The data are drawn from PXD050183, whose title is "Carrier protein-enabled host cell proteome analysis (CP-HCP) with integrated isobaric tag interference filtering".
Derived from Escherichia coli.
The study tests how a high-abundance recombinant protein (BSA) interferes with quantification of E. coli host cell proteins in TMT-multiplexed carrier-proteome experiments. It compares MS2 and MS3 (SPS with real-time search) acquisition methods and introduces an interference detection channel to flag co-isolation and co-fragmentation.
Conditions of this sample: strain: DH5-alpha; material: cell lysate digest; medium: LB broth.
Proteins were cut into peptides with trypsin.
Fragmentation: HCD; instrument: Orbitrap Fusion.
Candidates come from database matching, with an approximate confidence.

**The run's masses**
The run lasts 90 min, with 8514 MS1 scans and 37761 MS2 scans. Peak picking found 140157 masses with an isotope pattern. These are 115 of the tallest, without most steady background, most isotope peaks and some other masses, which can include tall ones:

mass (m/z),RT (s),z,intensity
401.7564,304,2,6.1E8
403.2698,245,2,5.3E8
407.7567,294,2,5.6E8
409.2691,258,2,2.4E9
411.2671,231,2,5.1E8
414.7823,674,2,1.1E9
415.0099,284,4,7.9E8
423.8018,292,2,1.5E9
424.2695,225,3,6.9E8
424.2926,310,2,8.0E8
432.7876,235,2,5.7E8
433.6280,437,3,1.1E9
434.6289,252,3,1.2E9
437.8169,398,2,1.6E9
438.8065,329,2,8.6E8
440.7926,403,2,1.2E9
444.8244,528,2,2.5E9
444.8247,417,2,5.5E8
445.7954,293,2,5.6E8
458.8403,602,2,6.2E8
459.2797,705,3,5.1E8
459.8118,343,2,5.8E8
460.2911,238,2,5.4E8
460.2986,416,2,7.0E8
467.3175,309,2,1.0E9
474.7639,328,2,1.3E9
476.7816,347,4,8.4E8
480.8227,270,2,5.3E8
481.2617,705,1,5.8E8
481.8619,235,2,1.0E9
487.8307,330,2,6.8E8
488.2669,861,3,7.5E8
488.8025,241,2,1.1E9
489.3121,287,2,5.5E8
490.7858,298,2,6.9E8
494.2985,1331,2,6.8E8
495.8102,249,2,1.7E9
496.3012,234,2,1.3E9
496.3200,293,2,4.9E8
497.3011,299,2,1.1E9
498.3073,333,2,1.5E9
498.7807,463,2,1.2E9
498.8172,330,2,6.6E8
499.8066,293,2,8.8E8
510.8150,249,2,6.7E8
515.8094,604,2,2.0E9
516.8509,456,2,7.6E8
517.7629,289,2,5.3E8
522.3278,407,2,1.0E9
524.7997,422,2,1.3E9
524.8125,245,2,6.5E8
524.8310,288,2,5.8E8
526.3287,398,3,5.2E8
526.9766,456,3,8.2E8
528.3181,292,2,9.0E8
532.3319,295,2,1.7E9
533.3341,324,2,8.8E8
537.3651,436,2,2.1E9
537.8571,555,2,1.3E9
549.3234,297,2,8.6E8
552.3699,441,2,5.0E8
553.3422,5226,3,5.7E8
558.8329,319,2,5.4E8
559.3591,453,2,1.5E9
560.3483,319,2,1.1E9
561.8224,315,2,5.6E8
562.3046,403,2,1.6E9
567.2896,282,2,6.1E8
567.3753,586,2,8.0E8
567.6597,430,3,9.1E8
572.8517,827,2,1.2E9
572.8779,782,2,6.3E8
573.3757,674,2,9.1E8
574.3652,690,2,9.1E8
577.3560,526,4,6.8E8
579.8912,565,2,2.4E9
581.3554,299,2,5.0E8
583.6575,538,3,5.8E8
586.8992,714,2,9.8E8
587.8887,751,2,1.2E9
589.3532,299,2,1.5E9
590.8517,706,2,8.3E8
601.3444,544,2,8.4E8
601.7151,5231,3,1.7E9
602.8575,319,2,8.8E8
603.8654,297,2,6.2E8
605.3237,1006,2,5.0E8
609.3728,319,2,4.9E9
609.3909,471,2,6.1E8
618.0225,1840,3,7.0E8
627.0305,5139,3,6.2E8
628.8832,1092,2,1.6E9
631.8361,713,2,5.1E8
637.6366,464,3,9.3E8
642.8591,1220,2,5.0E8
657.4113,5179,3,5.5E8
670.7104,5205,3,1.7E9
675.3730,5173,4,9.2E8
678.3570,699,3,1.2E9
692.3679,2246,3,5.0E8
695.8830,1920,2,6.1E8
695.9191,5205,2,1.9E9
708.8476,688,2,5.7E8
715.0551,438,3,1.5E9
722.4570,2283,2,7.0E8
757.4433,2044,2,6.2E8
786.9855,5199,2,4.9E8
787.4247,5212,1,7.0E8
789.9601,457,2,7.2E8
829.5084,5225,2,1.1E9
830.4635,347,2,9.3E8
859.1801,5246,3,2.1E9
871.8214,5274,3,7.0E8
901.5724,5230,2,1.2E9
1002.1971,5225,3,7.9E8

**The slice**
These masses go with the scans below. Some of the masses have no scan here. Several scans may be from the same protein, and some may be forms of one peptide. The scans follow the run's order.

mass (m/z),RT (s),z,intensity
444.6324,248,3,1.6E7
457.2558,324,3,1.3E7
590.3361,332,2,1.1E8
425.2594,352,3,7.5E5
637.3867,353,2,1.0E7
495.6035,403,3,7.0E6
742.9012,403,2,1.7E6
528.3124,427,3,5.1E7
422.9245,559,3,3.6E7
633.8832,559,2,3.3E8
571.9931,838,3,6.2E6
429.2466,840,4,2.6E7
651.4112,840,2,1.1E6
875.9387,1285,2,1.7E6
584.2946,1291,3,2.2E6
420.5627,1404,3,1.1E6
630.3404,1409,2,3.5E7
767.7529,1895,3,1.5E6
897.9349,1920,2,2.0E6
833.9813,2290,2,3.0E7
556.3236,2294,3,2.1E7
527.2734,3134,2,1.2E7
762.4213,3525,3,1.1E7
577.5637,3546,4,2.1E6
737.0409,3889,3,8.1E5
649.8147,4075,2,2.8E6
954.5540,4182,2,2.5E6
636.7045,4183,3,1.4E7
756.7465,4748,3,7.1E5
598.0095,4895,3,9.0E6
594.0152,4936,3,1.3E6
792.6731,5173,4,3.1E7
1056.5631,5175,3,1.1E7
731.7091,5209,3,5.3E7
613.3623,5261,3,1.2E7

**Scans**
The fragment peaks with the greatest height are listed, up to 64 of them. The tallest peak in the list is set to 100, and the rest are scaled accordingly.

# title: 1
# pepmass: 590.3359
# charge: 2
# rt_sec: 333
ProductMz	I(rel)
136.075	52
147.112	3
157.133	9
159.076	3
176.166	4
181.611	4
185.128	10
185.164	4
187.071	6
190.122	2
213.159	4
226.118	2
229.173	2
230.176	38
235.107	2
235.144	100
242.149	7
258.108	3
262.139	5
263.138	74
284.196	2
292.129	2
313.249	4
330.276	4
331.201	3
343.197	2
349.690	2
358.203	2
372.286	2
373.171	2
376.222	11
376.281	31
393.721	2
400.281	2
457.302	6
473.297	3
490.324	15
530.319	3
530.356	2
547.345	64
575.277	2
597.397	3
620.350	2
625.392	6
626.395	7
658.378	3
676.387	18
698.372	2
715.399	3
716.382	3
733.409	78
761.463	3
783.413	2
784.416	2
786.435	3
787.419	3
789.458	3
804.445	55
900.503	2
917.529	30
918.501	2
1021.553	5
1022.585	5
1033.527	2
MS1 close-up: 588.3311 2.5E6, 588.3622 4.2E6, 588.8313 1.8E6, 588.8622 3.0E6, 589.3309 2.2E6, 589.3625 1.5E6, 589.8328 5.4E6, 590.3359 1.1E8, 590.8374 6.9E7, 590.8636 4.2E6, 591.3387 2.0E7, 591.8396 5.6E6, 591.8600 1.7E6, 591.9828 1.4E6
Assignments: 235.144 -> a2, 733.409 -> y5, 263.138 -> b2, 547.345 -> y3, 804.445 -> y6, 136.075 -> imm(Y), 376.281 -> y1, 917.529 -> y7, 676.387 -> y4, 490.324 -> y2, 376.222 -> b3, 185.128 -> int. LA, 157.133 -> int. LA-CO, 242.149 -> int. LAG, 187.071 -> int. GE, 213.159 -> int. VL, 185.164 -> int. VL-CO, 786.435 -> y6-H2O, 258.108 -> int. AGE, 658.378 -> y4-H2O, 473.297 -> y2-NH3, 716.382 -> y5-NH3, 159.076 -> int. GE-CO, 530.319 -> y3-NH3, 715.399 -> y5-H2O, 787.419 -> y6-NH3, 393.721 -> y6-H2O^2, 358.203 -> y5-H2O^2, 900.503 -> y7-NH3, 284.196 -> int. VLA
Rank 1: YVLAGEGNK[+229.1629] (very high)

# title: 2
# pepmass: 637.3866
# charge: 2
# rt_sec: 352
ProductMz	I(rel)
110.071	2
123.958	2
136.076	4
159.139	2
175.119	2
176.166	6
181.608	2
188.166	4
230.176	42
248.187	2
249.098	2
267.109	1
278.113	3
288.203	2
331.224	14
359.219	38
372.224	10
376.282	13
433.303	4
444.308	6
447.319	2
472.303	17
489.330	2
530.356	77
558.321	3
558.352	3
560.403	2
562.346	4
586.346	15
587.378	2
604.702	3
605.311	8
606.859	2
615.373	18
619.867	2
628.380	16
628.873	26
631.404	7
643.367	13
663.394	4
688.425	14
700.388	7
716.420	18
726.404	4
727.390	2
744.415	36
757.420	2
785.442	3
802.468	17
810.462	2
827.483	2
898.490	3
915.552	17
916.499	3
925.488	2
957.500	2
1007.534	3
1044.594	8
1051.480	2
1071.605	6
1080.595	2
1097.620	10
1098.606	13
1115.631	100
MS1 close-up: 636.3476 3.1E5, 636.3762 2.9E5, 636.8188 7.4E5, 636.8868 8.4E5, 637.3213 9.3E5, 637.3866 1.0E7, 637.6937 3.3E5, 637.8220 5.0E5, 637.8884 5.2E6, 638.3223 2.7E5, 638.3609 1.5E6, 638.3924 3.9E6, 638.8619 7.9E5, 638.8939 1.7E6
Assignments: 530.356 -> y3, 359.219 -> b1, 744.415 -> b5, 628.873 -> parent-NH3^2, 716.420 -> a5, 615.373 -> a4, 472.303 -> b2, 915.552 -> y7, 802.468 -> y6, 628.380 -> parent-H2O^2, 586.346 -> b3, 688.425 -> y5, 331.224 -> a1, 376.282 -> y1, 643.367 -> b4, 631.404 -> y4, 444.308 -> a2, 726.404 -> b5-H2O, 433.303 -> y2, 785.442 -> y6-NH3, 558.352 -> a3, 898.490 -> b7, 727.390 -> b5-NH3
Rank 1: [+229.1629]-ELNGTPGK[+229.1629] (very high)

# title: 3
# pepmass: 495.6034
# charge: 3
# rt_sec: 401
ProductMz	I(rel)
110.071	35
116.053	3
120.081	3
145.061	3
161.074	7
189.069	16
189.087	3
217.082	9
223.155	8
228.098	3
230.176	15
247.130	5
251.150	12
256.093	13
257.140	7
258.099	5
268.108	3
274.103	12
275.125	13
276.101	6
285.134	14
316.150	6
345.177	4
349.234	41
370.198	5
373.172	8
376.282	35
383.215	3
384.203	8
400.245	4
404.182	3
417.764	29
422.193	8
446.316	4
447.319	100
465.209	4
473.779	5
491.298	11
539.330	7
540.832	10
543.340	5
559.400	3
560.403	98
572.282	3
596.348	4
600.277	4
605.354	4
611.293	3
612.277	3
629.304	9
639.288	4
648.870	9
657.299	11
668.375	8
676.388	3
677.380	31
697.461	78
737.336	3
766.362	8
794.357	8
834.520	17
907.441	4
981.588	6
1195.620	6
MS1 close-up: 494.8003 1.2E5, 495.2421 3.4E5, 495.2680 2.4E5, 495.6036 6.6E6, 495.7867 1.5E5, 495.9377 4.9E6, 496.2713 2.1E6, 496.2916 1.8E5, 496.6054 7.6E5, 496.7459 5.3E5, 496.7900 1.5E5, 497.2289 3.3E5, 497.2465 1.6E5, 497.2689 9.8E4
Assignments: 447.319 -> y2, 560.403 -> y3, 697.461 -> y4, 349.234 -> y4^2, 110.071 -> imm(H), 376.282 -> y1, 677.380 -> y10^2, 417.764 -> y5^2, 834.520 -> y5, 189.069 -> b2, 285.134 -> int. FH, 256.093 -> int. GSE-H2O, 275.125 -> int. HH, 274.103 -> int. GSE, 251.150 -> int. HL, 491.298 -> y6^2, 540.832 -> y7^2, 648.870 -> y9^2, 217.082 -> int. SE, 223.155 -> int. HL-CO, 384.203 -> int. VFH, 373.172 -> int. GSEV, 422.193 -> int. FHH, 668.375 -> y10-H2O^2, 257.140 -> int. FH-CO, 161.074 -> a2, 981.588 -> y6, 276.101 -> b3, 316.150 -> int. SEV, 247.130 -> int. HH-CO, 605.354 -> y8^2, 596.348 -> y8-H2O^2, 145.061 -> int. GS, 189.087 -> int. SE-CO, 120.081 -> imm(F)
Rank 1: MGSEVFHHLAK[+229.1629] (very high)

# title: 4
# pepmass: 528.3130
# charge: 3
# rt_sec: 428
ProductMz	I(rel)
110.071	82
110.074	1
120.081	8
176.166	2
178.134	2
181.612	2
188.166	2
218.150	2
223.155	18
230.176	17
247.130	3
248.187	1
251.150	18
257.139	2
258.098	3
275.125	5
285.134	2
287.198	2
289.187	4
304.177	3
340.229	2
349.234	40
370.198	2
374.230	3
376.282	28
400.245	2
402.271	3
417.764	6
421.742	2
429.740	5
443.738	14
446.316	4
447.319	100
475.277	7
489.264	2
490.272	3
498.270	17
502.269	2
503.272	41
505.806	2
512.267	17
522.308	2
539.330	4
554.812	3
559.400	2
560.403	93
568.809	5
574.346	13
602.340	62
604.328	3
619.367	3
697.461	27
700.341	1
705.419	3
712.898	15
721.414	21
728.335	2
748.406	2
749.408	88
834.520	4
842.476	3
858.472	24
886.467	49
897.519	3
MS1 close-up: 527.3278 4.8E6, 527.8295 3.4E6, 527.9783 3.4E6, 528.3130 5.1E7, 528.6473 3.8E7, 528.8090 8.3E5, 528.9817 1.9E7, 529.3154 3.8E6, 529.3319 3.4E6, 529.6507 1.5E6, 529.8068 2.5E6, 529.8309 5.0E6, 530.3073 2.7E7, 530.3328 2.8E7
Relative to scan 3, the neutral mass is about 98.13 Da heavier. The peaks in common include that scan's y1, y2, y3, y4, y4^2, y5 and y5^2. Moved by the same mass: scan 3's b2 to 287.198 (b1 here), b3 to 374.230 (b2 here).
Assignments: 447.319 -> y2, 560.403 -> y3, 749.408 -> b5, 110.071 -> imm(H), 602.340 -> b4, 886.467 -> b6, 503.272 -> b3, 349.234 -> y4^2, 376.282 -> y1, 697.461 -> y4, 858.472 -> a6, 721.414 -> a5, 223.155 -> int. HL-CO, 251.150 -> int. HL, 512.267 -> b7^2, 443.738 -> b6^2, 574.346 -> a4, 120.081 -> imm(F), 475.277 -> a3, 417.764 -> y5^2, 568.809 -> b8^2, 275.125 -> int. HH, 834.520 -> y5, 247.130 -> int. HH-CO, 374.230 -> b2, 604.328 -> b9^2, 522.308 -> parent-H2O^3, 285.134 -> int. FH, 287.198 -> b1, 257.139 -> int. FH-CO
Rank 1: [+229.1629]-GSEVFHHLAK[+229.1629] (very high)

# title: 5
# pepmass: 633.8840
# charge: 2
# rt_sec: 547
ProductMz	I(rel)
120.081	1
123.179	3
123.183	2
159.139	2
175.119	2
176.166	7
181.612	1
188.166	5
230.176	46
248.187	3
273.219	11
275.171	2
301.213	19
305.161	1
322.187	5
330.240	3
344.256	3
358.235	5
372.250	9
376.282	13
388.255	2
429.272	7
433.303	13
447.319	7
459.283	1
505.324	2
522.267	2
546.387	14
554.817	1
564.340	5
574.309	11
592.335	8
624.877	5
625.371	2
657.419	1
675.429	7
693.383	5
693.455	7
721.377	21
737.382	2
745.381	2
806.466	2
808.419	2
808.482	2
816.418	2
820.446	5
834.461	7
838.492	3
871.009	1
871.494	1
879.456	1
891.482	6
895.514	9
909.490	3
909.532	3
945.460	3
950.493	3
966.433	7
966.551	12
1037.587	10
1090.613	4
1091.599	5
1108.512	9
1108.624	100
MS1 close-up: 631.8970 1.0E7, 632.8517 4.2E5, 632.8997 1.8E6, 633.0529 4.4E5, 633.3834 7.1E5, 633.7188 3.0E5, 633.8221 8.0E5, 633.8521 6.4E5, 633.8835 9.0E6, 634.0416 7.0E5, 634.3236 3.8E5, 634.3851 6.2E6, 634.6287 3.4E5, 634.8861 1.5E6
Assignments: 721.377 -> b5, 301.213 -> b1, 546.387 -> y3, 376.282 -> y1, 433.303 -> y2, 966.551 -> y7, 273.219 -> a1, 895.514 -> y6, 372.250 -> b2, 592.335 -> b4, 429.272 -> b3, 834.461 -> b6, 675.429 -> y4, 891.482 -> b7, 693.383 -> a5, 564.340 -> a4, 624.877 -> parent-H2O^2, 344.256 -> a2, 838.492 -> y5, 625.371 -> parent-NH3^2, 806.466 -> a6, 657.419 -> y4-H2O
Rank 1: [+229.1629]-AAGYELGK[+229.1629] (very high)

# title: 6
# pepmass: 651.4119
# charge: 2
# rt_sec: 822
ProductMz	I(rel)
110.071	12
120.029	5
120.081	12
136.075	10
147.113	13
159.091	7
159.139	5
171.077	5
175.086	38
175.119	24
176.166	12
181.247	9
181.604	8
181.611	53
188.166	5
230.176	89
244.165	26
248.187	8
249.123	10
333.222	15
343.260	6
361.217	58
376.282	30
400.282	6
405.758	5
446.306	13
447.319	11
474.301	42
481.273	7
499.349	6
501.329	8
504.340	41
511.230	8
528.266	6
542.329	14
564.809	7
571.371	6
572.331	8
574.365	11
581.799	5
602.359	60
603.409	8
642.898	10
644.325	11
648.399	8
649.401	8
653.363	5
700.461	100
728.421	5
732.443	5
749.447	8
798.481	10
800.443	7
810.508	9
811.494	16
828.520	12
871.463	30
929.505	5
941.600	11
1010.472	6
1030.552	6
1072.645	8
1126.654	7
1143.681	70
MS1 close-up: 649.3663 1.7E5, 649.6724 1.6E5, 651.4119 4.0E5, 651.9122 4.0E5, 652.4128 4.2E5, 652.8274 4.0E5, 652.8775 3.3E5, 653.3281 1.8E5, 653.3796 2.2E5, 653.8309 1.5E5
Assignments: 700.461 -> y5, 602.359 -> b3, 361.217 -> b1, 474.301 -> b2, 504.340 -> y3, 376.282 -> y1, 811.494 -> y6-NH3, 333.222 -> a1, 446.306 -> a2, 828.520 -> y6, 941.600 -> y7, 574.365 -> a3, 447.319 -> y2, 798.481 -> b5, 642.898 -> parent-NH3^2, 603.409 -> y4
Rank 1: [+229.1629]-MIQPVGAK[+229.1629] (very high)

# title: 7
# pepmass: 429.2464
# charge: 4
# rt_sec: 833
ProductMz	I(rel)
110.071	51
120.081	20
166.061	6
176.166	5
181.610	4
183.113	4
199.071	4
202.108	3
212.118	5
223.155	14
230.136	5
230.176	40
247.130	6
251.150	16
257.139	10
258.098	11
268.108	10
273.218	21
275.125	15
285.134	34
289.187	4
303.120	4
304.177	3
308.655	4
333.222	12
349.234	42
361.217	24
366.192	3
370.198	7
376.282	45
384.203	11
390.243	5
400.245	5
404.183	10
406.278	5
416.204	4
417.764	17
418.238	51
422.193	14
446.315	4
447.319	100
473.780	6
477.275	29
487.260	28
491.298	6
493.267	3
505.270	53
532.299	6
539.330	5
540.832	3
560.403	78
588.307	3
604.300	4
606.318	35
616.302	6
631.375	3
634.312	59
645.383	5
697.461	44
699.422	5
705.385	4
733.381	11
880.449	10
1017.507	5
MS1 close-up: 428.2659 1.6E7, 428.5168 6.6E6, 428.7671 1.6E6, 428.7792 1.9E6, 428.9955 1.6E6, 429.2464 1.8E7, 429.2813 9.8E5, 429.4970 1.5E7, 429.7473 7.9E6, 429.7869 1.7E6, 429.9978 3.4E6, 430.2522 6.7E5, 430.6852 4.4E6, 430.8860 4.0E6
Against scan 3, the neutral mass is about 229.17 Da heavier. The peaks in common include scan 3's y1, y2, y3, y4, y4^2, y5^2, y6^2 and y7^2. Shifted by that mass: scan 3's b2 to 418.238, b3 to 505.270.
Assignments: 447.319 -> y2, 560.403 -> y3, 634.312 -> b4, 505.270 -> b3, 418.238 -> b2, 110.071 -> imm(H), 376.282 -> y1, 697.461 -> y4, 349.234 -> y4^2, 606.318 -> a4, 285.134 -> int. FH, 477.275 -> a3, 487.260 -> b3-H2O, 361.217 -> b1, 120.081 -> imm(F), 417.764 -> y5^2, 251.150 -> int. HL, 275.125 -> int. HH, 223.155 -> int. HL-CO, 333.222 -> a1, 733.381 -> b5, 257.139 -> int. FH-CO, 880.449 -> b6, 616.302 -> b4-H2O, 491.298 -> y6^2, 247.130 -> int. HH-CO, 1017.507 -> b7, 390.243 -> a2, 705.385 -> a5, 540.832 -> y7^2
Rank 1: [+229.1629]-MGSEVFHHLAK[+229.1629] (very high)

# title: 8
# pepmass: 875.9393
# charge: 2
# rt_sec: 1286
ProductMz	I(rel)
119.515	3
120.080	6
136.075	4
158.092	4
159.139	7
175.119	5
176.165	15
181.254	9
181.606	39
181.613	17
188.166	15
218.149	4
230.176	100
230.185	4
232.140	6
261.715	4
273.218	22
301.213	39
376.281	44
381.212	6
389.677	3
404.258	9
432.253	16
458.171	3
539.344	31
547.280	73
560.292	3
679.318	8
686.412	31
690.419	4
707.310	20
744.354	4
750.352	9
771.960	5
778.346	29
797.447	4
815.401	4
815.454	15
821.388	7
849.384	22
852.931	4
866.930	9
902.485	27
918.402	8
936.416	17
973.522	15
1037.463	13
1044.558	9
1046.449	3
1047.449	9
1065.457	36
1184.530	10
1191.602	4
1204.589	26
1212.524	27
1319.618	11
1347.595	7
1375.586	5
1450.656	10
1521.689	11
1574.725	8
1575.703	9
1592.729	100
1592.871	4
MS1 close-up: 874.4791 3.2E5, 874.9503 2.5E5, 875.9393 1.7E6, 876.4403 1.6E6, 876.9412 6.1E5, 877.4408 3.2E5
Assignments: 547.280 -> b3, 376.281 -> y1, 301.213 -> b1, 1065.457 -> b8, 686.412 -> y3, 539.344 -> y2, 778.346 -> b5, 1212.524 -> b9, 902.485 -> y5, 1204.589 -> y8, 849.384 -> b6, 707.310 -> b4, 936.416 -> b7, 432.253 -> b2, 973.522 -> y6, 815.454 -> y4, 1037.463 -> a8, 1319.618 -> y9, 1184.530 -> a9, 1450.656 -> y10, 404.258 -> a2, 866.930 -> parent-H2O^2, 750.352 -> a5, 1044.558 -> y7, 1047.449 -> b8-H2O, 918.402 -> b7-H2O, 679.318 -> a4, 821.388 -> a6, 1347.595 -> a10, 120.080 -> imm(F), 1375.586 -> b10, 136.075 -> imm(Y), 797.447 -> y4-H2O
Rank 1: [+229.1629]-AMDC[+57.0215]AASEFYK[+229.1629] (very high)

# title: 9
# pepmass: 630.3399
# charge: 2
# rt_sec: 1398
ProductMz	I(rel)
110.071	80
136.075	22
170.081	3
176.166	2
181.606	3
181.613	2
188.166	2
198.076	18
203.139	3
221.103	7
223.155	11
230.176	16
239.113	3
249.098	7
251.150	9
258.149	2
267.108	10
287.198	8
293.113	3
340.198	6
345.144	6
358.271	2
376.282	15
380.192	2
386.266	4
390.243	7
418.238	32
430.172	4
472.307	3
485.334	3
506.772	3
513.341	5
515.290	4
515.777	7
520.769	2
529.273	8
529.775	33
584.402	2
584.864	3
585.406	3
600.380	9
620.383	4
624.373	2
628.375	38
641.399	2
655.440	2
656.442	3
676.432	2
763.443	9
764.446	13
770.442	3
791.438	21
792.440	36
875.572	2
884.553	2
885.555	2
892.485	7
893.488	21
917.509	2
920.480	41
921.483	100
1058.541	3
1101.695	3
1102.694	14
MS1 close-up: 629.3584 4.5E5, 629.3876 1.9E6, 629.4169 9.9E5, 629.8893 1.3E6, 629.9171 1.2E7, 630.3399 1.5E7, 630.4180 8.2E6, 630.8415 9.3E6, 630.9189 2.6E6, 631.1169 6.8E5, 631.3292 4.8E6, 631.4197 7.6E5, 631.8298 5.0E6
Assignments: 110.071 -> imm(H), 920.480 -> b6, 628.375 -> b4, 418.238 -> b2, 136.075 -> imm(Y), 791.438 -> b5, 600.380 -> a4, 763.443 -> a5, 529.273 -> b7^2, 287.198 -> b1, 892.485 -> a6, 390.243 -> a2, 340.198 -> y3, 430.172 -> int. YEH, 515.290 -> b3, 203.139 -> y2, 380.192 -> int. EHI
Rank 1: [+229.1629]-GMPLYEHIA (very high)

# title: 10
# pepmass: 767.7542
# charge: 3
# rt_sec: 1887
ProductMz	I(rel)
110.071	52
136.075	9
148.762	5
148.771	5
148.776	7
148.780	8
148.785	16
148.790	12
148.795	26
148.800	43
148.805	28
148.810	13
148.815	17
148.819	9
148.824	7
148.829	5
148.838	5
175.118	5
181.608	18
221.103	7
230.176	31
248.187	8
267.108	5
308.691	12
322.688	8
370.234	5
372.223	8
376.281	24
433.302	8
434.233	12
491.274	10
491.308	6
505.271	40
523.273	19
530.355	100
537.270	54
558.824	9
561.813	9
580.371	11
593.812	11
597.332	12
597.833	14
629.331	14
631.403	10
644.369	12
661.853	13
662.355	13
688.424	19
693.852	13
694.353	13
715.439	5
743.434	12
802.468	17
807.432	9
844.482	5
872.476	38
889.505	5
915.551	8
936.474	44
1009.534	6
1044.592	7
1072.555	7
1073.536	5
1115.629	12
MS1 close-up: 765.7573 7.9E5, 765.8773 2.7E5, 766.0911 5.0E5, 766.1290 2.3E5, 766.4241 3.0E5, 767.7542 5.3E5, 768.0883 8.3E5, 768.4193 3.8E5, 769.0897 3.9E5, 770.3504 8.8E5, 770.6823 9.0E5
Against scan 2, this peptide measures about 1027.48 Da heavier. The peaks in common include that scan's y1, y2, y3, y4, y5, y6 and y7.
Assignments: 530.355 -> y3, 537.270 -> b7^2, 110.071 -> imm(H), 936.474 -> b6, 872.476 -> b6-CH4SO, 376.281 -> y1, 688.424 -> y5, 802.468 -> y6, 629.331 -> b9^2, 694.353 -> b10^2 iso1, 693.852 -> b10^2, 743.434 -> b5-CH4SO, 1115.629 -> y9, 434.233 -> b2, 644.369 -> b4, 593.812 -> b8^2, 580.371 -> b4-CH4SO, 631.403 -> y4, 136.075 -> imm(Y), 807.432 -> b5, 915.551 -> y7, 433.302 -> y2, 1044.592 -> y8, 1009.534 -> b7-CH4SO, 370.234 -> b2-CH4SO, 267.108 -> int. EH, 1073.536 -> b7
Rank 1: [+229.1629]-GM[+15.9949]PLYEHIAELNGTPGK[+229.1629] (very high)

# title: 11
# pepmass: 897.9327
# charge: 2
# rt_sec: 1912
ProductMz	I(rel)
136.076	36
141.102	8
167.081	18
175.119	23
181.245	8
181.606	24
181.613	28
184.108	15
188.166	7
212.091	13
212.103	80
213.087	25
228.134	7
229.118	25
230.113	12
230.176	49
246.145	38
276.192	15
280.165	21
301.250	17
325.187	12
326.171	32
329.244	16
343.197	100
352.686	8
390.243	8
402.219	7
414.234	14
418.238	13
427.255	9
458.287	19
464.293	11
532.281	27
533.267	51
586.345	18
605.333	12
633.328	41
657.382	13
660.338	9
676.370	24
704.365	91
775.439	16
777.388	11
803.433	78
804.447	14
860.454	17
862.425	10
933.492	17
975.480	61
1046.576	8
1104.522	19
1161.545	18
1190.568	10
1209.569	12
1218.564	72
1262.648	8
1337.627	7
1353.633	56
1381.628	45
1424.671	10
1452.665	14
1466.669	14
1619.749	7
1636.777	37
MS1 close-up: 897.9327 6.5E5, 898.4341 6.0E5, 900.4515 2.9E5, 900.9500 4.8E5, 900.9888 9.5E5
Assignments: 343.197 -> y3, 704.365 -> b5, 212.103 -> int. PN, 803.433 -> b6, 1218.564 -> b11, 975.480 -> b8, 1353.633 -> a12, 1381.628 -> b12, 633.328 -> b4, 246.145 -> y2, 136.076 -> imm(Y), 326.171 -> y3-NH3, 532.281 -> b3, 229.118 -> y2-NH3, 676.370 -> a5, 1104.522 -> b9, 1161.545 -> b10, 860.454 -> b7, 775.439 -> a6, 184.108 -> int. PN-CO, 1452.665 -> b13, 414.234 -> y4, 418.238 -> b2, 605.333 -> a4, 325.187 -> y3-H2O, 1424.671 -> a13, 1190.568 -> a11, 390.243 -> a2, 228.134 -> y2-H2O
Rank 1: [+229.1629]-GMNTAVGDEGGYAPNL (very high)

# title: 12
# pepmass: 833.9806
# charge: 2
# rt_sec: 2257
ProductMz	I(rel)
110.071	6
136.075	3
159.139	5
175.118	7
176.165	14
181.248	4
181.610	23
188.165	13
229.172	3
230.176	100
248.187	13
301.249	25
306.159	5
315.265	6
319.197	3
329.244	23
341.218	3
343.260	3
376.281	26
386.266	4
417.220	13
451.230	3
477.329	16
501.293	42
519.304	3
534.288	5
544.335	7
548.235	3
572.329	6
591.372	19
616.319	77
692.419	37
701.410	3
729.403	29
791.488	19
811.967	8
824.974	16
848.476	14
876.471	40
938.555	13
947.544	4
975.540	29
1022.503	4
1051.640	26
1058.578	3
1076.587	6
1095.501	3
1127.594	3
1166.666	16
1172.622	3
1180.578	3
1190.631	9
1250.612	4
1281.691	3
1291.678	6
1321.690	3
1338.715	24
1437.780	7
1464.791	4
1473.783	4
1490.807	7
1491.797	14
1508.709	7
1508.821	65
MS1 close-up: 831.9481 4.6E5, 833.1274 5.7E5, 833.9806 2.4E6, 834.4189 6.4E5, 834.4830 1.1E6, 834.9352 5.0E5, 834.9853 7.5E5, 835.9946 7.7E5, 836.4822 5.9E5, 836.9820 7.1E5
Assignments: 616.319 -> b4, 501.293 -> b3, 876.471 -> b6, 692.419 -> y4, 975.540 -> b7, 729.403 -> b5, 376.281 -> y1, 1051.640 -> y7, 301.249 -> a1, 1338.715 -> y10, 329.244 -> b1, 791.488 -> y5, 591.372 -> y3, 477.329 -> y2, 1166.666 -> y8, 824.974 -> parent-H2O^2, 848.476 -> a6, 938.555 -> y6, 1190.631 -> b9, 1076.587 -> b8, 1291.678 -> b10, 386.266 -> b2, 947.544 -> a7, 1281.691 -> y9, 1321.690 -> y10-NH3, 1172.622 -> b9-H2O, 1058.578 -> b8-H2O, 701.410 -> a5
Rank 1: [+229.1629]-VGDDLFVTNTK[+229.1629] (very high)

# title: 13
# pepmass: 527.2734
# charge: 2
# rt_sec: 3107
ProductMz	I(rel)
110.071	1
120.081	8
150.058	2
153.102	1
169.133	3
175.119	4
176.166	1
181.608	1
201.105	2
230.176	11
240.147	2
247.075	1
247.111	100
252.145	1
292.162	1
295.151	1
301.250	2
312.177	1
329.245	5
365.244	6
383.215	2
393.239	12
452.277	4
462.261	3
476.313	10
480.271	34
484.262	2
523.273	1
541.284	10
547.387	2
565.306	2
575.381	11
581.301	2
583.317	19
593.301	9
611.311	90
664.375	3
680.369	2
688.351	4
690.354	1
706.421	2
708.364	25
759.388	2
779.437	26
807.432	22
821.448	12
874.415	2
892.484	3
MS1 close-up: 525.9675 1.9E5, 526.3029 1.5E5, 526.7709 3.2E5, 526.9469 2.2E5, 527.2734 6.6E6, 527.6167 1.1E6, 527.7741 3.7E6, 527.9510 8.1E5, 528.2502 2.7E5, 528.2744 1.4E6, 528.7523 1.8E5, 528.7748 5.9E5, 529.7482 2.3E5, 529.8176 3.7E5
Assignments: 247.111 -> y2, 611.311 -> b3, 480.271 -> b2, 779.437 -> a5, 708.364 -> b4, 807.432 -> b5, 583.317 -> a3, 393.239 -> b1, 593.301 -> b3-H2O, 365.244 -> a1, 452.277 -> a2, 462.261 -> b2-H2O, 150.058 -> y1, 680.369 -> a4, 690.354 -> b4-H2O
Rank 1: [+229.1629]-YSMPVPM (very high)

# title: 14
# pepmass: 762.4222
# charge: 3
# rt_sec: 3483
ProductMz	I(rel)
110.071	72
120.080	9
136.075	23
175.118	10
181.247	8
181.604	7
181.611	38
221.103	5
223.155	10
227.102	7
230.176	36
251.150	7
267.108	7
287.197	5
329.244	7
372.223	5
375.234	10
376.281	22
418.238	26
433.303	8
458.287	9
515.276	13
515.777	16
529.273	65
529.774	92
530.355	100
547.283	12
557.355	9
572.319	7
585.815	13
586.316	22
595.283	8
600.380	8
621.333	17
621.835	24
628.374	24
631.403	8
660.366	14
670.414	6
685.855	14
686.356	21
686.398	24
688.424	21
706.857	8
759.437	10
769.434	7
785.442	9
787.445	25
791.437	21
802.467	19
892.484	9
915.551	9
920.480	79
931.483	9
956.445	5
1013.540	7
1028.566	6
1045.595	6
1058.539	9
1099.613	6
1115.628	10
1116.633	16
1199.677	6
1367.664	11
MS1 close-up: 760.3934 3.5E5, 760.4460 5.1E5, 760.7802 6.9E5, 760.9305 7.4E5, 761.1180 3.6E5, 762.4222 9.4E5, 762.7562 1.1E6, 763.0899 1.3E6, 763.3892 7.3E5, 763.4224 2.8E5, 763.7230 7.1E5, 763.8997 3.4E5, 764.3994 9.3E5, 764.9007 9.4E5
Compared with scan 10, the neutral mass is about 16.00 Da lighter. Recurring here: that scan's y1, y2, y3, y4, y5, y6, y7 and y9. Moved by the same mass, divided by the ion's charge: scan 10's b2 to 418.238, b4 to 628.374, b5 to 791.437, b6 to 920.480, b7^2 to 529.273.
Assignments: 530.355 -> y3, 920.480 -> b6, 110.071 -> imm(H), 529.273 -> b7^2, 418.238 -> b2, 628.374 -> b4, 621.835 -> b9^2 iso1, 136.075 -> imm(Y), 376.281 -> y1, 791.437 -> b5, 686.356 -> b10^2 iso1, 688.424 -> y5, 802.467 -> y6, 621.333 -> b9^2, 685.855 -> b10^2, 585.815 -> b8^2, 1115.628 -> y9, 223.155 -> int. HI-CO, 915.551 -> y7, 458.287 -> y7^2, 892.484 -> a6, 785.442 -> y6-NH3, 433.303 -> y2, 631.403 -> y4, 600.380 -> a4, 251.150 -> int. HI, 670.414 -> y5-H2O, 287.197 -> b1
Rank 1: [+229.1629]-GMPLYEHIAELNGTPGK[+229.1629] (very high)

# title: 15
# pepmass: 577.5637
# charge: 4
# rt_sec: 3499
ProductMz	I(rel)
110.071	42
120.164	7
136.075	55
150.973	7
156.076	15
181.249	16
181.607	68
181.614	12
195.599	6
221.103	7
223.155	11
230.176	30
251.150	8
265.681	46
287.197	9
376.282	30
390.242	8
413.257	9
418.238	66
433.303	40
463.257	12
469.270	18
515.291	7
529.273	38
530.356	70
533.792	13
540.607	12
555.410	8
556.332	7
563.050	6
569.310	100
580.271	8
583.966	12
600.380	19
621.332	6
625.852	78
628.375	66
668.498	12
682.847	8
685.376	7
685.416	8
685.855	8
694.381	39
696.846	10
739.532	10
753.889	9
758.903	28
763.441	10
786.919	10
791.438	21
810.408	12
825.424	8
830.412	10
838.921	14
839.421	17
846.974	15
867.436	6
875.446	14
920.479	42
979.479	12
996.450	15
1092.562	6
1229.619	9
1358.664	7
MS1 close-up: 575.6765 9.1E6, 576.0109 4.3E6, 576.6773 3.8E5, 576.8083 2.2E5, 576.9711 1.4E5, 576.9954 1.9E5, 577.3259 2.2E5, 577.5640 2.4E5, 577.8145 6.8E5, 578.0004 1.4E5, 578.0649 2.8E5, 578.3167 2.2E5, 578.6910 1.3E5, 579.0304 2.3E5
Relative to scan 14, the neutral mass is about 21.98 Da heavier. Recurring here: scan 14's b4, b5, b6, b7^2, b9^2, y1, y2 and y3. Shifted by that mass, divided by the ion's charge: that scan's b10^2 to 696.846.
Assignments: 569.310 -> y9^2, 625.852 -> y10^2, 530.356 -> y3, 628.375 -> b4, 418.238 -> b2, 136.075 -> imm(Y), 265.681 -> y3^2, 110.071 -> imm(H), 920.479 -> b6, 433.303 -> y2, 694.381 -> y11^2, 529.273 -> b7^2, 376.282 -> y1, 758.903 -> y12^2, 791.438 -> b5, 600.380 -> a4, 839.421 -> b13^2 iso1, 838.921 -> b13^2, 533.792 -> y8^2, 810.408 -> b12^2, 463.257 -> y11^3, 223.155 -> int. HI-CO, 696.846 -> b10^2, 763.441 -> a5, 830.412 -> b13-NH3^2, 287.197 -> b1, 251.150 -> int. HI, 390.242 -> a2, 515.291 -> b3, 685.376 -> y11-H2O^2, 621.332 -> b9^2
Rank 1: [+229.1629]-GMPLYEHIAELNGTPGK[+229.1629], carrying a sodium ion in place of a proton (+21.982 Da) at an undetermined site (high)

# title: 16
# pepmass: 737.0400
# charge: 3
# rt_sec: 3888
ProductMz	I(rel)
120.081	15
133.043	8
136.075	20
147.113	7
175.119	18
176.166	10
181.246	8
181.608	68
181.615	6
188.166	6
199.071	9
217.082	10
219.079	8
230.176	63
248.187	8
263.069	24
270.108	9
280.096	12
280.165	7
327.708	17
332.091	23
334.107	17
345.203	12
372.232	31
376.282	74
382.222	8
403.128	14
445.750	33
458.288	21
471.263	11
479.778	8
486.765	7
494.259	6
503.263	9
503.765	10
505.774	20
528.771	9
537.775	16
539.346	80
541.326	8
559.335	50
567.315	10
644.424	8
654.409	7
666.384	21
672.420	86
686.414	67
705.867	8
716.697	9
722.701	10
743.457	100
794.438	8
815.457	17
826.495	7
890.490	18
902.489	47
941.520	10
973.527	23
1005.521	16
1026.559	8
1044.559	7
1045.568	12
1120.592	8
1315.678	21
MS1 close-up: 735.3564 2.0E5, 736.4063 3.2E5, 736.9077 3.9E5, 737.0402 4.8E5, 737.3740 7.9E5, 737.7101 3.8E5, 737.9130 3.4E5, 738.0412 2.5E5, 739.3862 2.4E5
Against scan 8, the neutral mass is about 458.23 Da heavier. Shared peaks include scan 8's y1, y2, y3, y4, y5, y6 and y7. Moved by the same mass: scan 8's b2 to 890.490 (b6 here), b3 to 1005.521 (b7 here).
Assignments: 743.457 -> b5, 672.420 -> b4, 539.346 -> y2, 376.282 -> y1, 686.414 -> y3, 559.335 -> b3, 902.489 -> y5, 973.527 -> y6, 458.288 -> b2, 136.075 -> imm(Y), 890.490 -> b6, 815.457 -> y4, 1005.521 -> b7, 120.081 -> imm(F), 345.203 -> b1, 217.082 -> int. SE, 941.520 -> b7-CH4SO, 199.071 -> int. SE-H2O, 133.043 -> imm(C(cam)), 541.326 -> b3-H2O, 1026.559 -> y7-H2O, 644.424 -> a4, 826.495 -> b6-CH4SO, 1044.559 -> y7, 654.409 -> b4-H2O
Rank 1: [+229.1629]-DITLAM[+15.9949]DC[+57.0215]AASEFYK[+229.1629] (very high)

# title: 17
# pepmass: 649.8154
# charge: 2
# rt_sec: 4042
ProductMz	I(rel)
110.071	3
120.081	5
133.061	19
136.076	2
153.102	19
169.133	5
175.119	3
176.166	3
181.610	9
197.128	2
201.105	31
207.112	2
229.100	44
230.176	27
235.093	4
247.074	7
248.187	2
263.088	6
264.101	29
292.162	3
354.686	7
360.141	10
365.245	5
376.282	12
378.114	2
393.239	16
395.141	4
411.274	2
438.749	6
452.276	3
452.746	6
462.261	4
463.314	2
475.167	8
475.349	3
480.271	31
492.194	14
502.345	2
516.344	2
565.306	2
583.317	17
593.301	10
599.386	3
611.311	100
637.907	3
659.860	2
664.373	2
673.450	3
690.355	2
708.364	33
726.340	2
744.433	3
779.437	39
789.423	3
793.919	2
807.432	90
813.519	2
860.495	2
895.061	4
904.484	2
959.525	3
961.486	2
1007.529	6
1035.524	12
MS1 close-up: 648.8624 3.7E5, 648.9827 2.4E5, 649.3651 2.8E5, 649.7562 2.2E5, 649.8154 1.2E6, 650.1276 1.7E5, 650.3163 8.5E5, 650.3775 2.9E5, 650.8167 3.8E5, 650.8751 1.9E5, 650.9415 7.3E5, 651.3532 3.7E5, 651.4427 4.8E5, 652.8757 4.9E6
Compared with scan 13, the neutral mass is about 245.08 Da heavier. Shared peaks include that scan's b1, b2, b3, b4 and b5. Moved by the same mass: that scan's y1 to 395.141 (y3 here), y2 to 492.194 (y4 here).
Assignments: 611.311 -> b3, 807.432 -> b5, 229.100 -> int. MP, 779.437 -> a5, 708.364 -> b4, 480.271 -> b2, 201.105 -> int. MP-CO, 264.101 -> y2, 133.061 -> y1, 583.317 -> a3, 393.239 -> b1, 492.194 -> y4, 1035.524 -> b7, 593.301 -> b3-H2O, 360.141 -> int. PMM, 475.167 -> y4-NH3, 247.074 -> y2-NH3, 263.088 -> int. MM, 1007.529 -> a7, 365.245 -> a1, 169.133 -> int. PV-CO, 235.093 -> int. MM-CO, 395.141 -> y3, 462.261 -> b2-H2O, 452.276 -> a2, 789.423 -> b5-H2O, 136.076 -> imm(Y), 904.484 -> b6, 197.128 -> int. PV, 690.355 -> b4-H2O, 378.114 -> y3-NH3
Rank 1: [+229.1629]-YSMPVPMMN (very high)

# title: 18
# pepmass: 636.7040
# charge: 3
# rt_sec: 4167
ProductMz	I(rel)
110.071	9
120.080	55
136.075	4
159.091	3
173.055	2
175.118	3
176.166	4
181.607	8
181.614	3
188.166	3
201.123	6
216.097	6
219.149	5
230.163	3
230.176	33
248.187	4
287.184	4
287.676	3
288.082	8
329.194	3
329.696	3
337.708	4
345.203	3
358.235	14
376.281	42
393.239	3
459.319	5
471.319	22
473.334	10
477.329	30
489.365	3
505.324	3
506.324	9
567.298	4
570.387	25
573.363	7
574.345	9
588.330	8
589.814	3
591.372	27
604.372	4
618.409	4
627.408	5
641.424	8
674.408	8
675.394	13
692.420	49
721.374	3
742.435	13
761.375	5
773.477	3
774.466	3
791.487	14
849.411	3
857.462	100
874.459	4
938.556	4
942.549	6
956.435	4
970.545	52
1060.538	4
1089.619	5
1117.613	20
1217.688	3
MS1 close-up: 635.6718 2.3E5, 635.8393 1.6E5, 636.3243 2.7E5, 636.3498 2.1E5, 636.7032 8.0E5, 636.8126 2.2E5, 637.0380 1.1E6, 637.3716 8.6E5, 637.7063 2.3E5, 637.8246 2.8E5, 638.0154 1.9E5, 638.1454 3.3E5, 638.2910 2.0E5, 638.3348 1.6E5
Compared with scan 12, the neutral mass is about 241.14 Da heavier. The peaks in common include scan 12's y1, y2, y3, y4, y5 and y6. Shifted by that mass: that scan's b1 to 570.387 (b3 here), b2 to 627.408 (b4 here), b3 to 742.435 (b5 here), b4 to 857.462 (b6 here), b5 to 970.545 (b7 here).
Assignments: 857.462 -> b6, 120.080 -> imm(F), 970.545 -> b7, 692.420 -> y4, 376.281 -> y1, 477.329 -> y2, 591.372 -> y3, 570.387 -> b3, 471.319 -> b2, 1117.613 -> b8, 358.235 -> b1, 791.487 -> y5, 675.394 -> y4-NH3, 742.435 -> b5, 574.345 -> y3-NH3, 674.408 -> y4-H2O, 573.363 -> y3-H2O, 216.097 -> int. TN, 201.123 -> int. VT, 942.549 -> a7, 459.319 -> y2-H2O, 1089.619 -> a8, 627.408 -> b4, 938.556 -> y6, 337.708 -> y4-H2O^2, 287.184 -> y3-H2O^2, 774.466 -> y5-NH3, 287.676 -> y3-NH3^2, 773.477 -> y5-H2O, 230.163 -> y2-H2O^2, 173.055 -> int. GD
Rank 1: [+229.1629]-QLVGDDLFVTNTK[+229.1629] (very high)

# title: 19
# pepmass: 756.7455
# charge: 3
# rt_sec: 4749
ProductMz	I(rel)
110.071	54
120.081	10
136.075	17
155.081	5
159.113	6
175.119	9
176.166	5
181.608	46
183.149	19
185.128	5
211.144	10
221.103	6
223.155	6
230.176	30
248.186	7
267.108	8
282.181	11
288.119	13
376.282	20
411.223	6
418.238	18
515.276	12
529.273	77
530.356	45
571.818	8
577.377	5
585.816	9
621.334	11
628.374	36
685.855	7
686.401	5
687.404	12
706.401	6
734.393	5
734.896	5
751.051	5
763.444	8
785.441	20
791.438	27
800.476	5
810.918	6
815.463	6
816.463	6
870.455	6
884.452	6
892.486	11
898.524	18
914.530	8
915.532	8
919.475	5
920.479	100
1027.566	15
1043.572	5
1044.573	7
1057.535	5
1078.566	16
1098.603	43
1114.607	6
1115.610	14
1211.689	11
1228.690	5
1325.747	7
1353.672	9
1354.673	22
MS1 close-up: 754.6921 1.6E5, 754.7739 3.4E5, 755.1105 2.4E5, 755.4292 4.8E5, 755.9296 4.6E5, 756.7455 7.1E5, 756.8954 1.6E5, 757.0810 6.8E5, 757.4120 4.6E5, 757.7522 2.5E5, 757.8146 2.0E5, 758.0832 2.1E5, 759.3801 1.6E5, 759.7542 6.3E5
Against scan 14, the neutral mass is about 17.03 Da lighter. The peaks in common include scan 14's b5, b6, b7^2, b8^2, b9^2, b10^2, y1 and y3. Moved by the same mass: that scan's y6 to 785.441, y7 to 898.524, y9 to 1098.603.
Assignments: 920.479 -> b6, 529.273 -> b7^2, 110.071 -> imm(H), 530.356 -> y3, 1098.603 -> y9, 628.374 -> b4, 791.438 -> b5, 376.282 -> y1, 785.441 -> y6, 183.149 -> int. PL-CO, 418.238 -> b2, 898.524 -> y7, 136.075 -> imm(Y), 1027.566 -> y8, 1211.689 -> y10, 621.334 -> b9^2, 892.486 -> a6, 211.144 -> int. PL, 585.816 -> b8^2, 267.108 -> int. EH, 763.444 -> a5, 685.855 -> b10^2, 1057.535 -> b7, 155.081 -> int. PG, 185.128 -> int. IA
Rank 1: [+229.1629]-GMPLYEHIAELN[-17.0265]GTPGK[+229.1629] (moderate)

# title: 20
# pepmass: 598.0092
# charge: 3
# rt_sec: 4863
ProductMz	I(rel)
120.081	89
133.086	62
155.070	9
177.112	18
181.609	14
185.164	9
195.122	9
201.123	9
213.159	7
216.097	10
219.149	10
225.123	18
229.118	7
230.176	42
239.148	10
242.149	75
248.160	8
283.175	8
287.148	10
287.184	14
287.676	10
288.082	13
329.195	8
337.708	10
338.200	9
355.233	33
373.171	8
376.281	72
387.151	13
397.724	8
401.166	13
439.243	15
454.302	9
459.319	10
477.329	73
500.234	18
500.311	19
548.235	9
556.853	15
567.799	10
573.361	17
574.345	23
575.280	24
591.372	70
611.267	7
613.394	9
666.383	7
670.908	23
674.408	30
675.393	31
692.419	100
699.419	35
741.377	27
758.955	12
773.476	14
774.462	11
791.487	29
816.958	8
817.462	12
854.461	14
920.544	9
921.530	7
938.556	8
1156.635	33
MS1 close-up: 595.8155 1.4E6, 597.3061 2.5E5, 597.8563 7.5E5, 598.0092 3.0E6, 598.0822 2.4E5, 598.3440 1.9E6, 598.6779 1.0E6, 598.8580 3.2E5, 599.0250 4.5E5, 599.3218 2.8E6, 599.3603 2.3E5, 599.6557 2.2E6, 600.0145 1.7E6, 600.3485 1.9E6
Against scan 18, this peptide measures about 116.08 Da lighter. The peaks in common include that scan's y1, y2, y3, y4, y5 and y6. Moved by the same mass: that scan's b1 to 242.149 (b2 here), b2 to 355.233 (b3 here), b3 to 454.302 (b4 here), b6 to 741.377 (b7 here), b7 to 854.461 (b8 here).
Assignments: 692.419 -> y4, 120.081 -> imm(F), 242.149 -> b2, 477.329 -> y2, 376.281 -> y1, 591.372 -> y3, 355.233 -> b3, 675.393 -> y4-NH3, 674.408 -> y4-H2O, 791.487 -> y5, 741.377 -> b7, 574.345 -> y3-NH3, 225.123 -> b2-NH3, 573.361 -> y3-H2O, 854.461 -> b8, 773.476 -> y5-H2O, 287.184 -> y3-H2O^2, 387.151 -> int. VGDD, 288.082 -> int. GDD, 401.166 -> int. GDDL, 774.462 -> y5-NH3, 459.319 -> y2-H2O, 216.097 -> int. TN, 337.708 -> y4-H2O^2, 287.676 -> y3-NH3^2, 920.544 -> y6-H2O, 338.200 -> y4-NH3^2, 201.123 -> int. VT, 454.302 -> b4, 185.164 -> int. LV-CO, 938.556 -> y6, 229.118 -> int. DL, 213.159 -> int. LV, 921.530 -> y6-NH3
Rank 1: IQLVGDDLFVTNTK[+229.1629] (very high)

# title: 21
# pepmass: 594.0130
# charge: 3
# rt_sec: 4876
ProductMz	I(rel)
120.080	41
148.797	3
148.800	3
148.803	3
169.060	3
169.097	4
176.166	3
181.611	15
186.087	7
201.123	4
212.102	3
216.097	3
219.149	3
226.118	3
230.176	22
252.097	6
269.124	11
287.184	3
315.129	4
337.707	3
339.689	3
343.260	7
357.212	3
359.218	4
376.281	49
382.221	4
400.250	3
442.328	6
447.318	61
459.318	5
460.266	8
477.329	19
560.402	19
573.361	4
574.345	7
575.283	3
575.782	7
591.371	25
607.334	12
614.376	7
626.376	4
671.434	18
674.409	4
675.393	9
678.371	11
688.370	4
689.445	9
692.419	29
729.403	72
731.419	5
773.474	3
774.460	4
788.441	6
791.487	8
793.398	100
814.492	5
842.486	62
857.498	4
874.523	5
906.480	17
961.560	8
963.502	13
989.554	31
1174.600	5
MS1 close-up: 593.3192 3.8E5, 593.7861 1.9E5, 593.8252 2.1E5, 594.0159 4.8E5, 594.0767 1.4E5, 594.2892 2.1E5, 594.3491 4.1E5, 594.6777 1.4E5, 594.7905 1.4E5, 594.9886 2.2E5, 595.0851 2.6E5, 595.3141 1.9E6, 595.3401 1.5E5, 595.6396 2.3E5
Compared with scan 20, this peptide measures about 11.99 Da lighter. Shared peaks include scan 20's y1, y2, y3, y4 and y5. Moved by the same mass: scan 20's b7 to 729.403 (b5 here), b8 to 842.486 (b6 here).
Assignments: 729.403 -> b5, 842.486 -> b6, 376.281 -> y1, 120.080 -> imm(F), 989.554 -> b7, 692.419 -> y4, 591.371 -> y3, 477.329 -> y2, 675.393 -> y4-NH3, 961.560 -> a7, 791.487 -> y5, 614.376 -> b4, 574.345 -> y3-NH3, 343.260 -> b1, 442.328 -> b2, 814.492 -> a6, 459.318 -> y2-H2O, 774.460 -> y5-NH3, 573.361 -> y3-H2O, 674.409 -> y4-H2O, 201.123 -> int. VT, 287.184 -> y3-H2O^2, 773.474 -> y5-H2O, 337.707 -> y4-H2O^2
Rank 1: [+229.1629]-LVGDDLFVTNTK[+229.1629] (very high)

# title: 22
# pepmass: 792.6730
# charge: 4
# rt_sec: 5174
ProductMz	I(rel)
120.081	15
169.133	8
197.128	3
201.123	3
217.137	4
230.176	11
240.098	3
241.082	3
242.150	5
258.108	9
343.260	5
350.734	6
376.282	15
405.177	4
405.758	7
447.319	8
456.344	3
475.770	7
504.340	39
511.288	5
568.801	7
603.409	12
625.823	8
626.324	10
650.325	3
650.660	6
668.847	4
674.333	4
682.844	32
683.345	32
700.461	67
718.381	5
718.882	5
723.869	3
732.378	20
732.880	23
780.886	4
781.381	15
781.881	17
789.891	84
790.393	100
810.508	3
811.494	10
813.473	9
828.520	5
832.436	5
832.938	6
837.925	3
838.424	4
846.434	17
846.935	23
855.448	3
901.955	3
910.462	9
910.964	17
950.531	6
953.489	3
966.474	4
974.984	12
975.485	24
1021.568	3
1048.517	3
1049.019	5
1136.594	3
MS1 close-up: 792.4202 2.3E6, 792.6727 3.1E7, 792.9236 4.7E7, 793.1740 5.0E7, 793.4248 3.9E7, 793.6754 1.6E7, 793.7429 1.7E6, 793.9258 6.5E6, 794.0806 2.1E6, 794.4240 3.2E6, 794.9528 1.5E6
Compared with scan 6, the neutral mass is about 1865.85 Da heavier. Recurring here: that scan's y1, y2, y3, y4, y5 and y6.
Assignments: 790.393 -> b13^2 iso1, 789.891 -> b13^2, 700.461 -> y5, 504.340 -> y3, 683.345 -> b11^2 iso1, 682.844 -> b11^2, 975.485 -> b16^2 iso1, 846.935 -> b14^2 iso1, 732.880 -> b12^2 iso1, 732.378 -> b12^2, 846.434 -> b14^2, 781.881 -> b13-NH3^2 iso1, 910.964 -> b15^2 iso1, 781.381 -> b13-NH3^2, 120.081 -> imm(F), 376.282 -> y1, 974.984 -> b16^2, 603.409 -> y4, 811.494 -> y6-NH3, 626.324 -> b10^2 iso1, 910.462 -> b15^2, 258.108 -> int. QE, 813.473 -> b6, 447.319 -> y2, 169.133 -> int. PV-CO, 625.823 -> b10^2, 568.801 -> b9^2, 475.770 -> b7^2, 950.531 -> b7, 350.734 -> y5^2, 242.150 -> int. IQ, 511.288 -> b8^2, 1049.019 -> b17^2 iso1, 343.260 -> b1, 828.520 -> y6, 674.333 -> b11-NH3^2, 966.474 -> b16-NH3^2, 838.424 -> b14-NH3^2 iso1, 780.886 -> b13-H2O^2, 405.177 -> int. QEF, 650.325 -> y22^4, 456.344 -> b2, 901.955 -> b15-NH3^2, 723.869 -> b12-NH3^2, 1136.594 -> b9, 197.128 -> int. PV, 1021.568 -> b8, 240.098 -> int. QE-H2O, 1048.517 -> b17^2, 837.925 -> b14-NH3^2
Rank 1: [+229.1629]-IINGGEHADNNVDIQEFMIQPVGAK[+229.1629] (very high)

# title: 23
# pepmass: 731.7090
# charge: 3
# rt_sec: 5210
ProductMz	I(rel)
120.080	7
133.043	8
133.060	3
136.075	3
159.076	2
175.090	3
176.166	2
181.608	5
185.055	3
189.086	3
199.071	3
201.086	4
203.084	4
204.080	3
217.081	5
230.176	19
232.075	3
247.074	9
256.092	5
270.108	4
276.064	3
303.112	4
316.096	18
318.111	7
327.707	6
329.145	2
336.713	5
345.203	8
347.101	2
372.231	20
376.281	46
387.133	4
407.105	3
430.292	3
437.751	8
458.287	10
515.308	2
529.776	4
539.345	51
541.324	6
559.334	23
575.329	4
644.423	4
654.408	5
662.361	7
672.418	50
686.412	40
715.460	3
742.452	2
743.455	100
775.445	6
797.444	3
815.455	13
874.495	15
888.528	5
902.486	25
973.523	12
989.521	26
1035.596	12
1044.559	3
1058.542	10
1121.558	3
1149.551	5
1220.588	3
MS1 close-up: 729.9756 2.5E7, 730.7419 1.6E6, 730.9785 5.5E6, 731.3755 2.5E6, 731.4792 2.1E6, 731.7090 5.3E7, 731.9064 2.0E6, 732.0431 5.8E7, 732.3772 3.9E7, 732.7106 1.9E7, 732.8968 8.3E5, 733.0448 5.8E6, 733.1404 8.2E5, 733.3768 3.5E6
Relative to scan 16, this peptide measures about 15.99 Da lighter. Recurring here: scan 16's b5, y1, y2, y3, y4, y5, y6 and y7. Moved by the same mass: scan 16's b6 to 874.495, b7 to 989.521.
Assignments: 743.455 -> b5, 539.345 -> y2, 672.418 -> b4, 376.281 -> y1, 686.412 -> y3, 989.521 -> b7, 902.486 -> y5, 559.334 -> b3, 874.495 -> b6, 815.455 -> y4, 973.523 -> y6, 458.287 -> b2, 247.074 -> int. MD, 133.043 -> imm(C(cam)), 345.203 -> b1, 120.080 -> imm(F), 318.111 -> int. AMD, 541.324 -> b3-H2O, 654.408 -> b4-H2O, 217.081 -> int. SE, 1149.551 -> b8, 644.423 -> a4, 203.084 -> int. AM, 303.112 -> int. C[+57.0215]AA, 232.075 -> int. C[+57.0215]A, 136.075 -> imm(Y), 276.064 -> int. DC[+57.0215], 1044.559 -> y7, 1220.588 -> b9, 715.460 -> a5, 407.105 -> int. MDC[+57.0215], 175.090 -> int. AM-CO, 797.444 -> y4-H2O, 199.071 -> int. SE-H2O, 1121.558 -> a8, 189.086 -> int. SE-CO, 204.080 -> int. C[+57.0215]A-CO, 430.292 -> a2, 347.101 -> int. DC[+57.0215]A, 159.076 -> int. AS
Rank 1: [+229.1629]-DITLAMDC[+57.0215]AASEFYK[+229.1629] (very high)

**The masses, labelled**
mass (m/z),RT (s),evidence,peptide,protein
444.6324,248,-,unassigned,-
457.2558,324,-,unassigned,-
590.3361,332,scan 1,YVLAGEGNK[+229.1629],eno
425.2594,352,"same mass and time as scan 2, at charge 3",[+229.1629]-ELNGTPGK[+229.1629],eno
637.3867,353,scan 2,[+229.1629]-ELNGTPGK[+229.1629],eno
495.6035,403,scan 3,MGSEVFHHLAK[+229.1629],eno
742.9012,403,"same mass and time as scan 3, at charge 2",MGSEVFHHLAK[+229.1629],eno
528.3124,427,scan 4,[+229.1629]-GSEVFHHLAK[+229.1629],eno
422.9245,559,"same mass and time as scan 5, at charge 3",[+229.1629]-AAGYELGK[+229.1629],eno
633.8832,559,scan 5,[+229.1629]-AAGYELGK[+229.1629],eno
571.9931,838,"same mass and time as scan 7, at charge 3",[+229.1629]-MGSEVFHHLAK[+229.1629],eno
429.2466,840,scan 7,[+229.1629]-MGSEVFHHLAK[+229.1629],eno
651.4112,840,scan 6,[+229.1629]-MIQPVGAK[+229.1629],eno
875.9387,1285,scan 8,[+229.1629]-AMDC[+57.0215]AASEFYK[+229.1629],eno
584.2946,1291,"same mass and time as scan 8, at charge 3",[+229.1629]-AMDC[+57.0215]AASEFYK[+229.1629],eno
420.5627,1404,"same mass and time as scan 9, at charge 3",[+229.1629]-GMPLYEHIA,eno
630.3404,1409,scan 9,[+229.1629]-GMPLYEHIA,eno
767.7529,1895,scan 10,[+229.1629]-GM[+15.9949]PLYEHIAELNGTPGK[+229.1629],eno
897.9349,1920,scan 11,[+229.1629]-GMNTAVGDEGGYAPNL,eno
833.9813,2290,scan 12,[+229.1629]-VGDDLFVTNTK[+229.1629],eno
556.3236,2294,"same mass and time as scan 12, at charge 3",[+229.1629]-VGDDLFVTNTK[+229.1629],eno
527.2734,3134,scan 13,[+229.1629]-YSMPVPM,eno
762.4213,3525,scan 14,[+229.1629]-GMPLYEHIAELNGTPGK[+229.1629],eno
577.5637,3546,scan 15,"[+229.1629]-GMPLYEHIAELNGTPGK[+229.1629] and a sodium ion in place of a proton (+21.982 Da), position not fixed by the fragments",eno
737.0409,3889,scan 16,[+229.1629]-DITLAM[+15.9949]DC[+57.0215]AASEFYK[+229.1629],eno
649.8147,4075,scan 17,[+229.1629]-YSMPVPMMN,eno
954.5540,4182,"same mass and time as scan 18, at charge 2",[+229.1629]-QLVGDDLFVTNTK[+229.1629],eno
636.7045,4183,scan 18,[+229.1629]-QLVGDDLFVTNTK[+229.1629],eno
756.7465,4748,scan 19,[+229.1629]-GMPLYEHIAELN[-17.0265]GTPGK[+229.1629] (uncertain),"eno, if the peptide is right"
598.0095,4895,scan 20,IQLVGDDLFVTNTK[+229.1629],eno
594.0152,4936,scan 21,[+229.1629]-LVGDDLFVTNTK[+229.1629],eno
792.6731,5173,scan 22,[+229.1629]-IINGGEHADNNVDIQEFMIQPVGAK[+229.1629],eno
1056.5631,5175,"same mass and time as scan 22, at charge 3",[+229.1629]-IINGGEHADNNVDIQEFMIQPVGAK[+229.1629],eno
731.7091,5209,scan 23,[+229.1629]-DITLAMDC[+57.0215]AASEFYK[+229.1629],eno
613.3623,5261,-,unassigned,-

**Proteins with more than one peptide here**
- Scans 1, 2, 3, 4, 5, 6, 7, 8, 9, 10, 11, 12, 13, 14, 15, 16, 17, 18, 20, 21, 22 and 23: 18 peptides of Enolase (eno, P0A6Q1). These scans cover residues 127-177, 185-195, 201-216, 232-254, 258-266 and 312-325 of its 432 residues. Scan 19 may belong here too.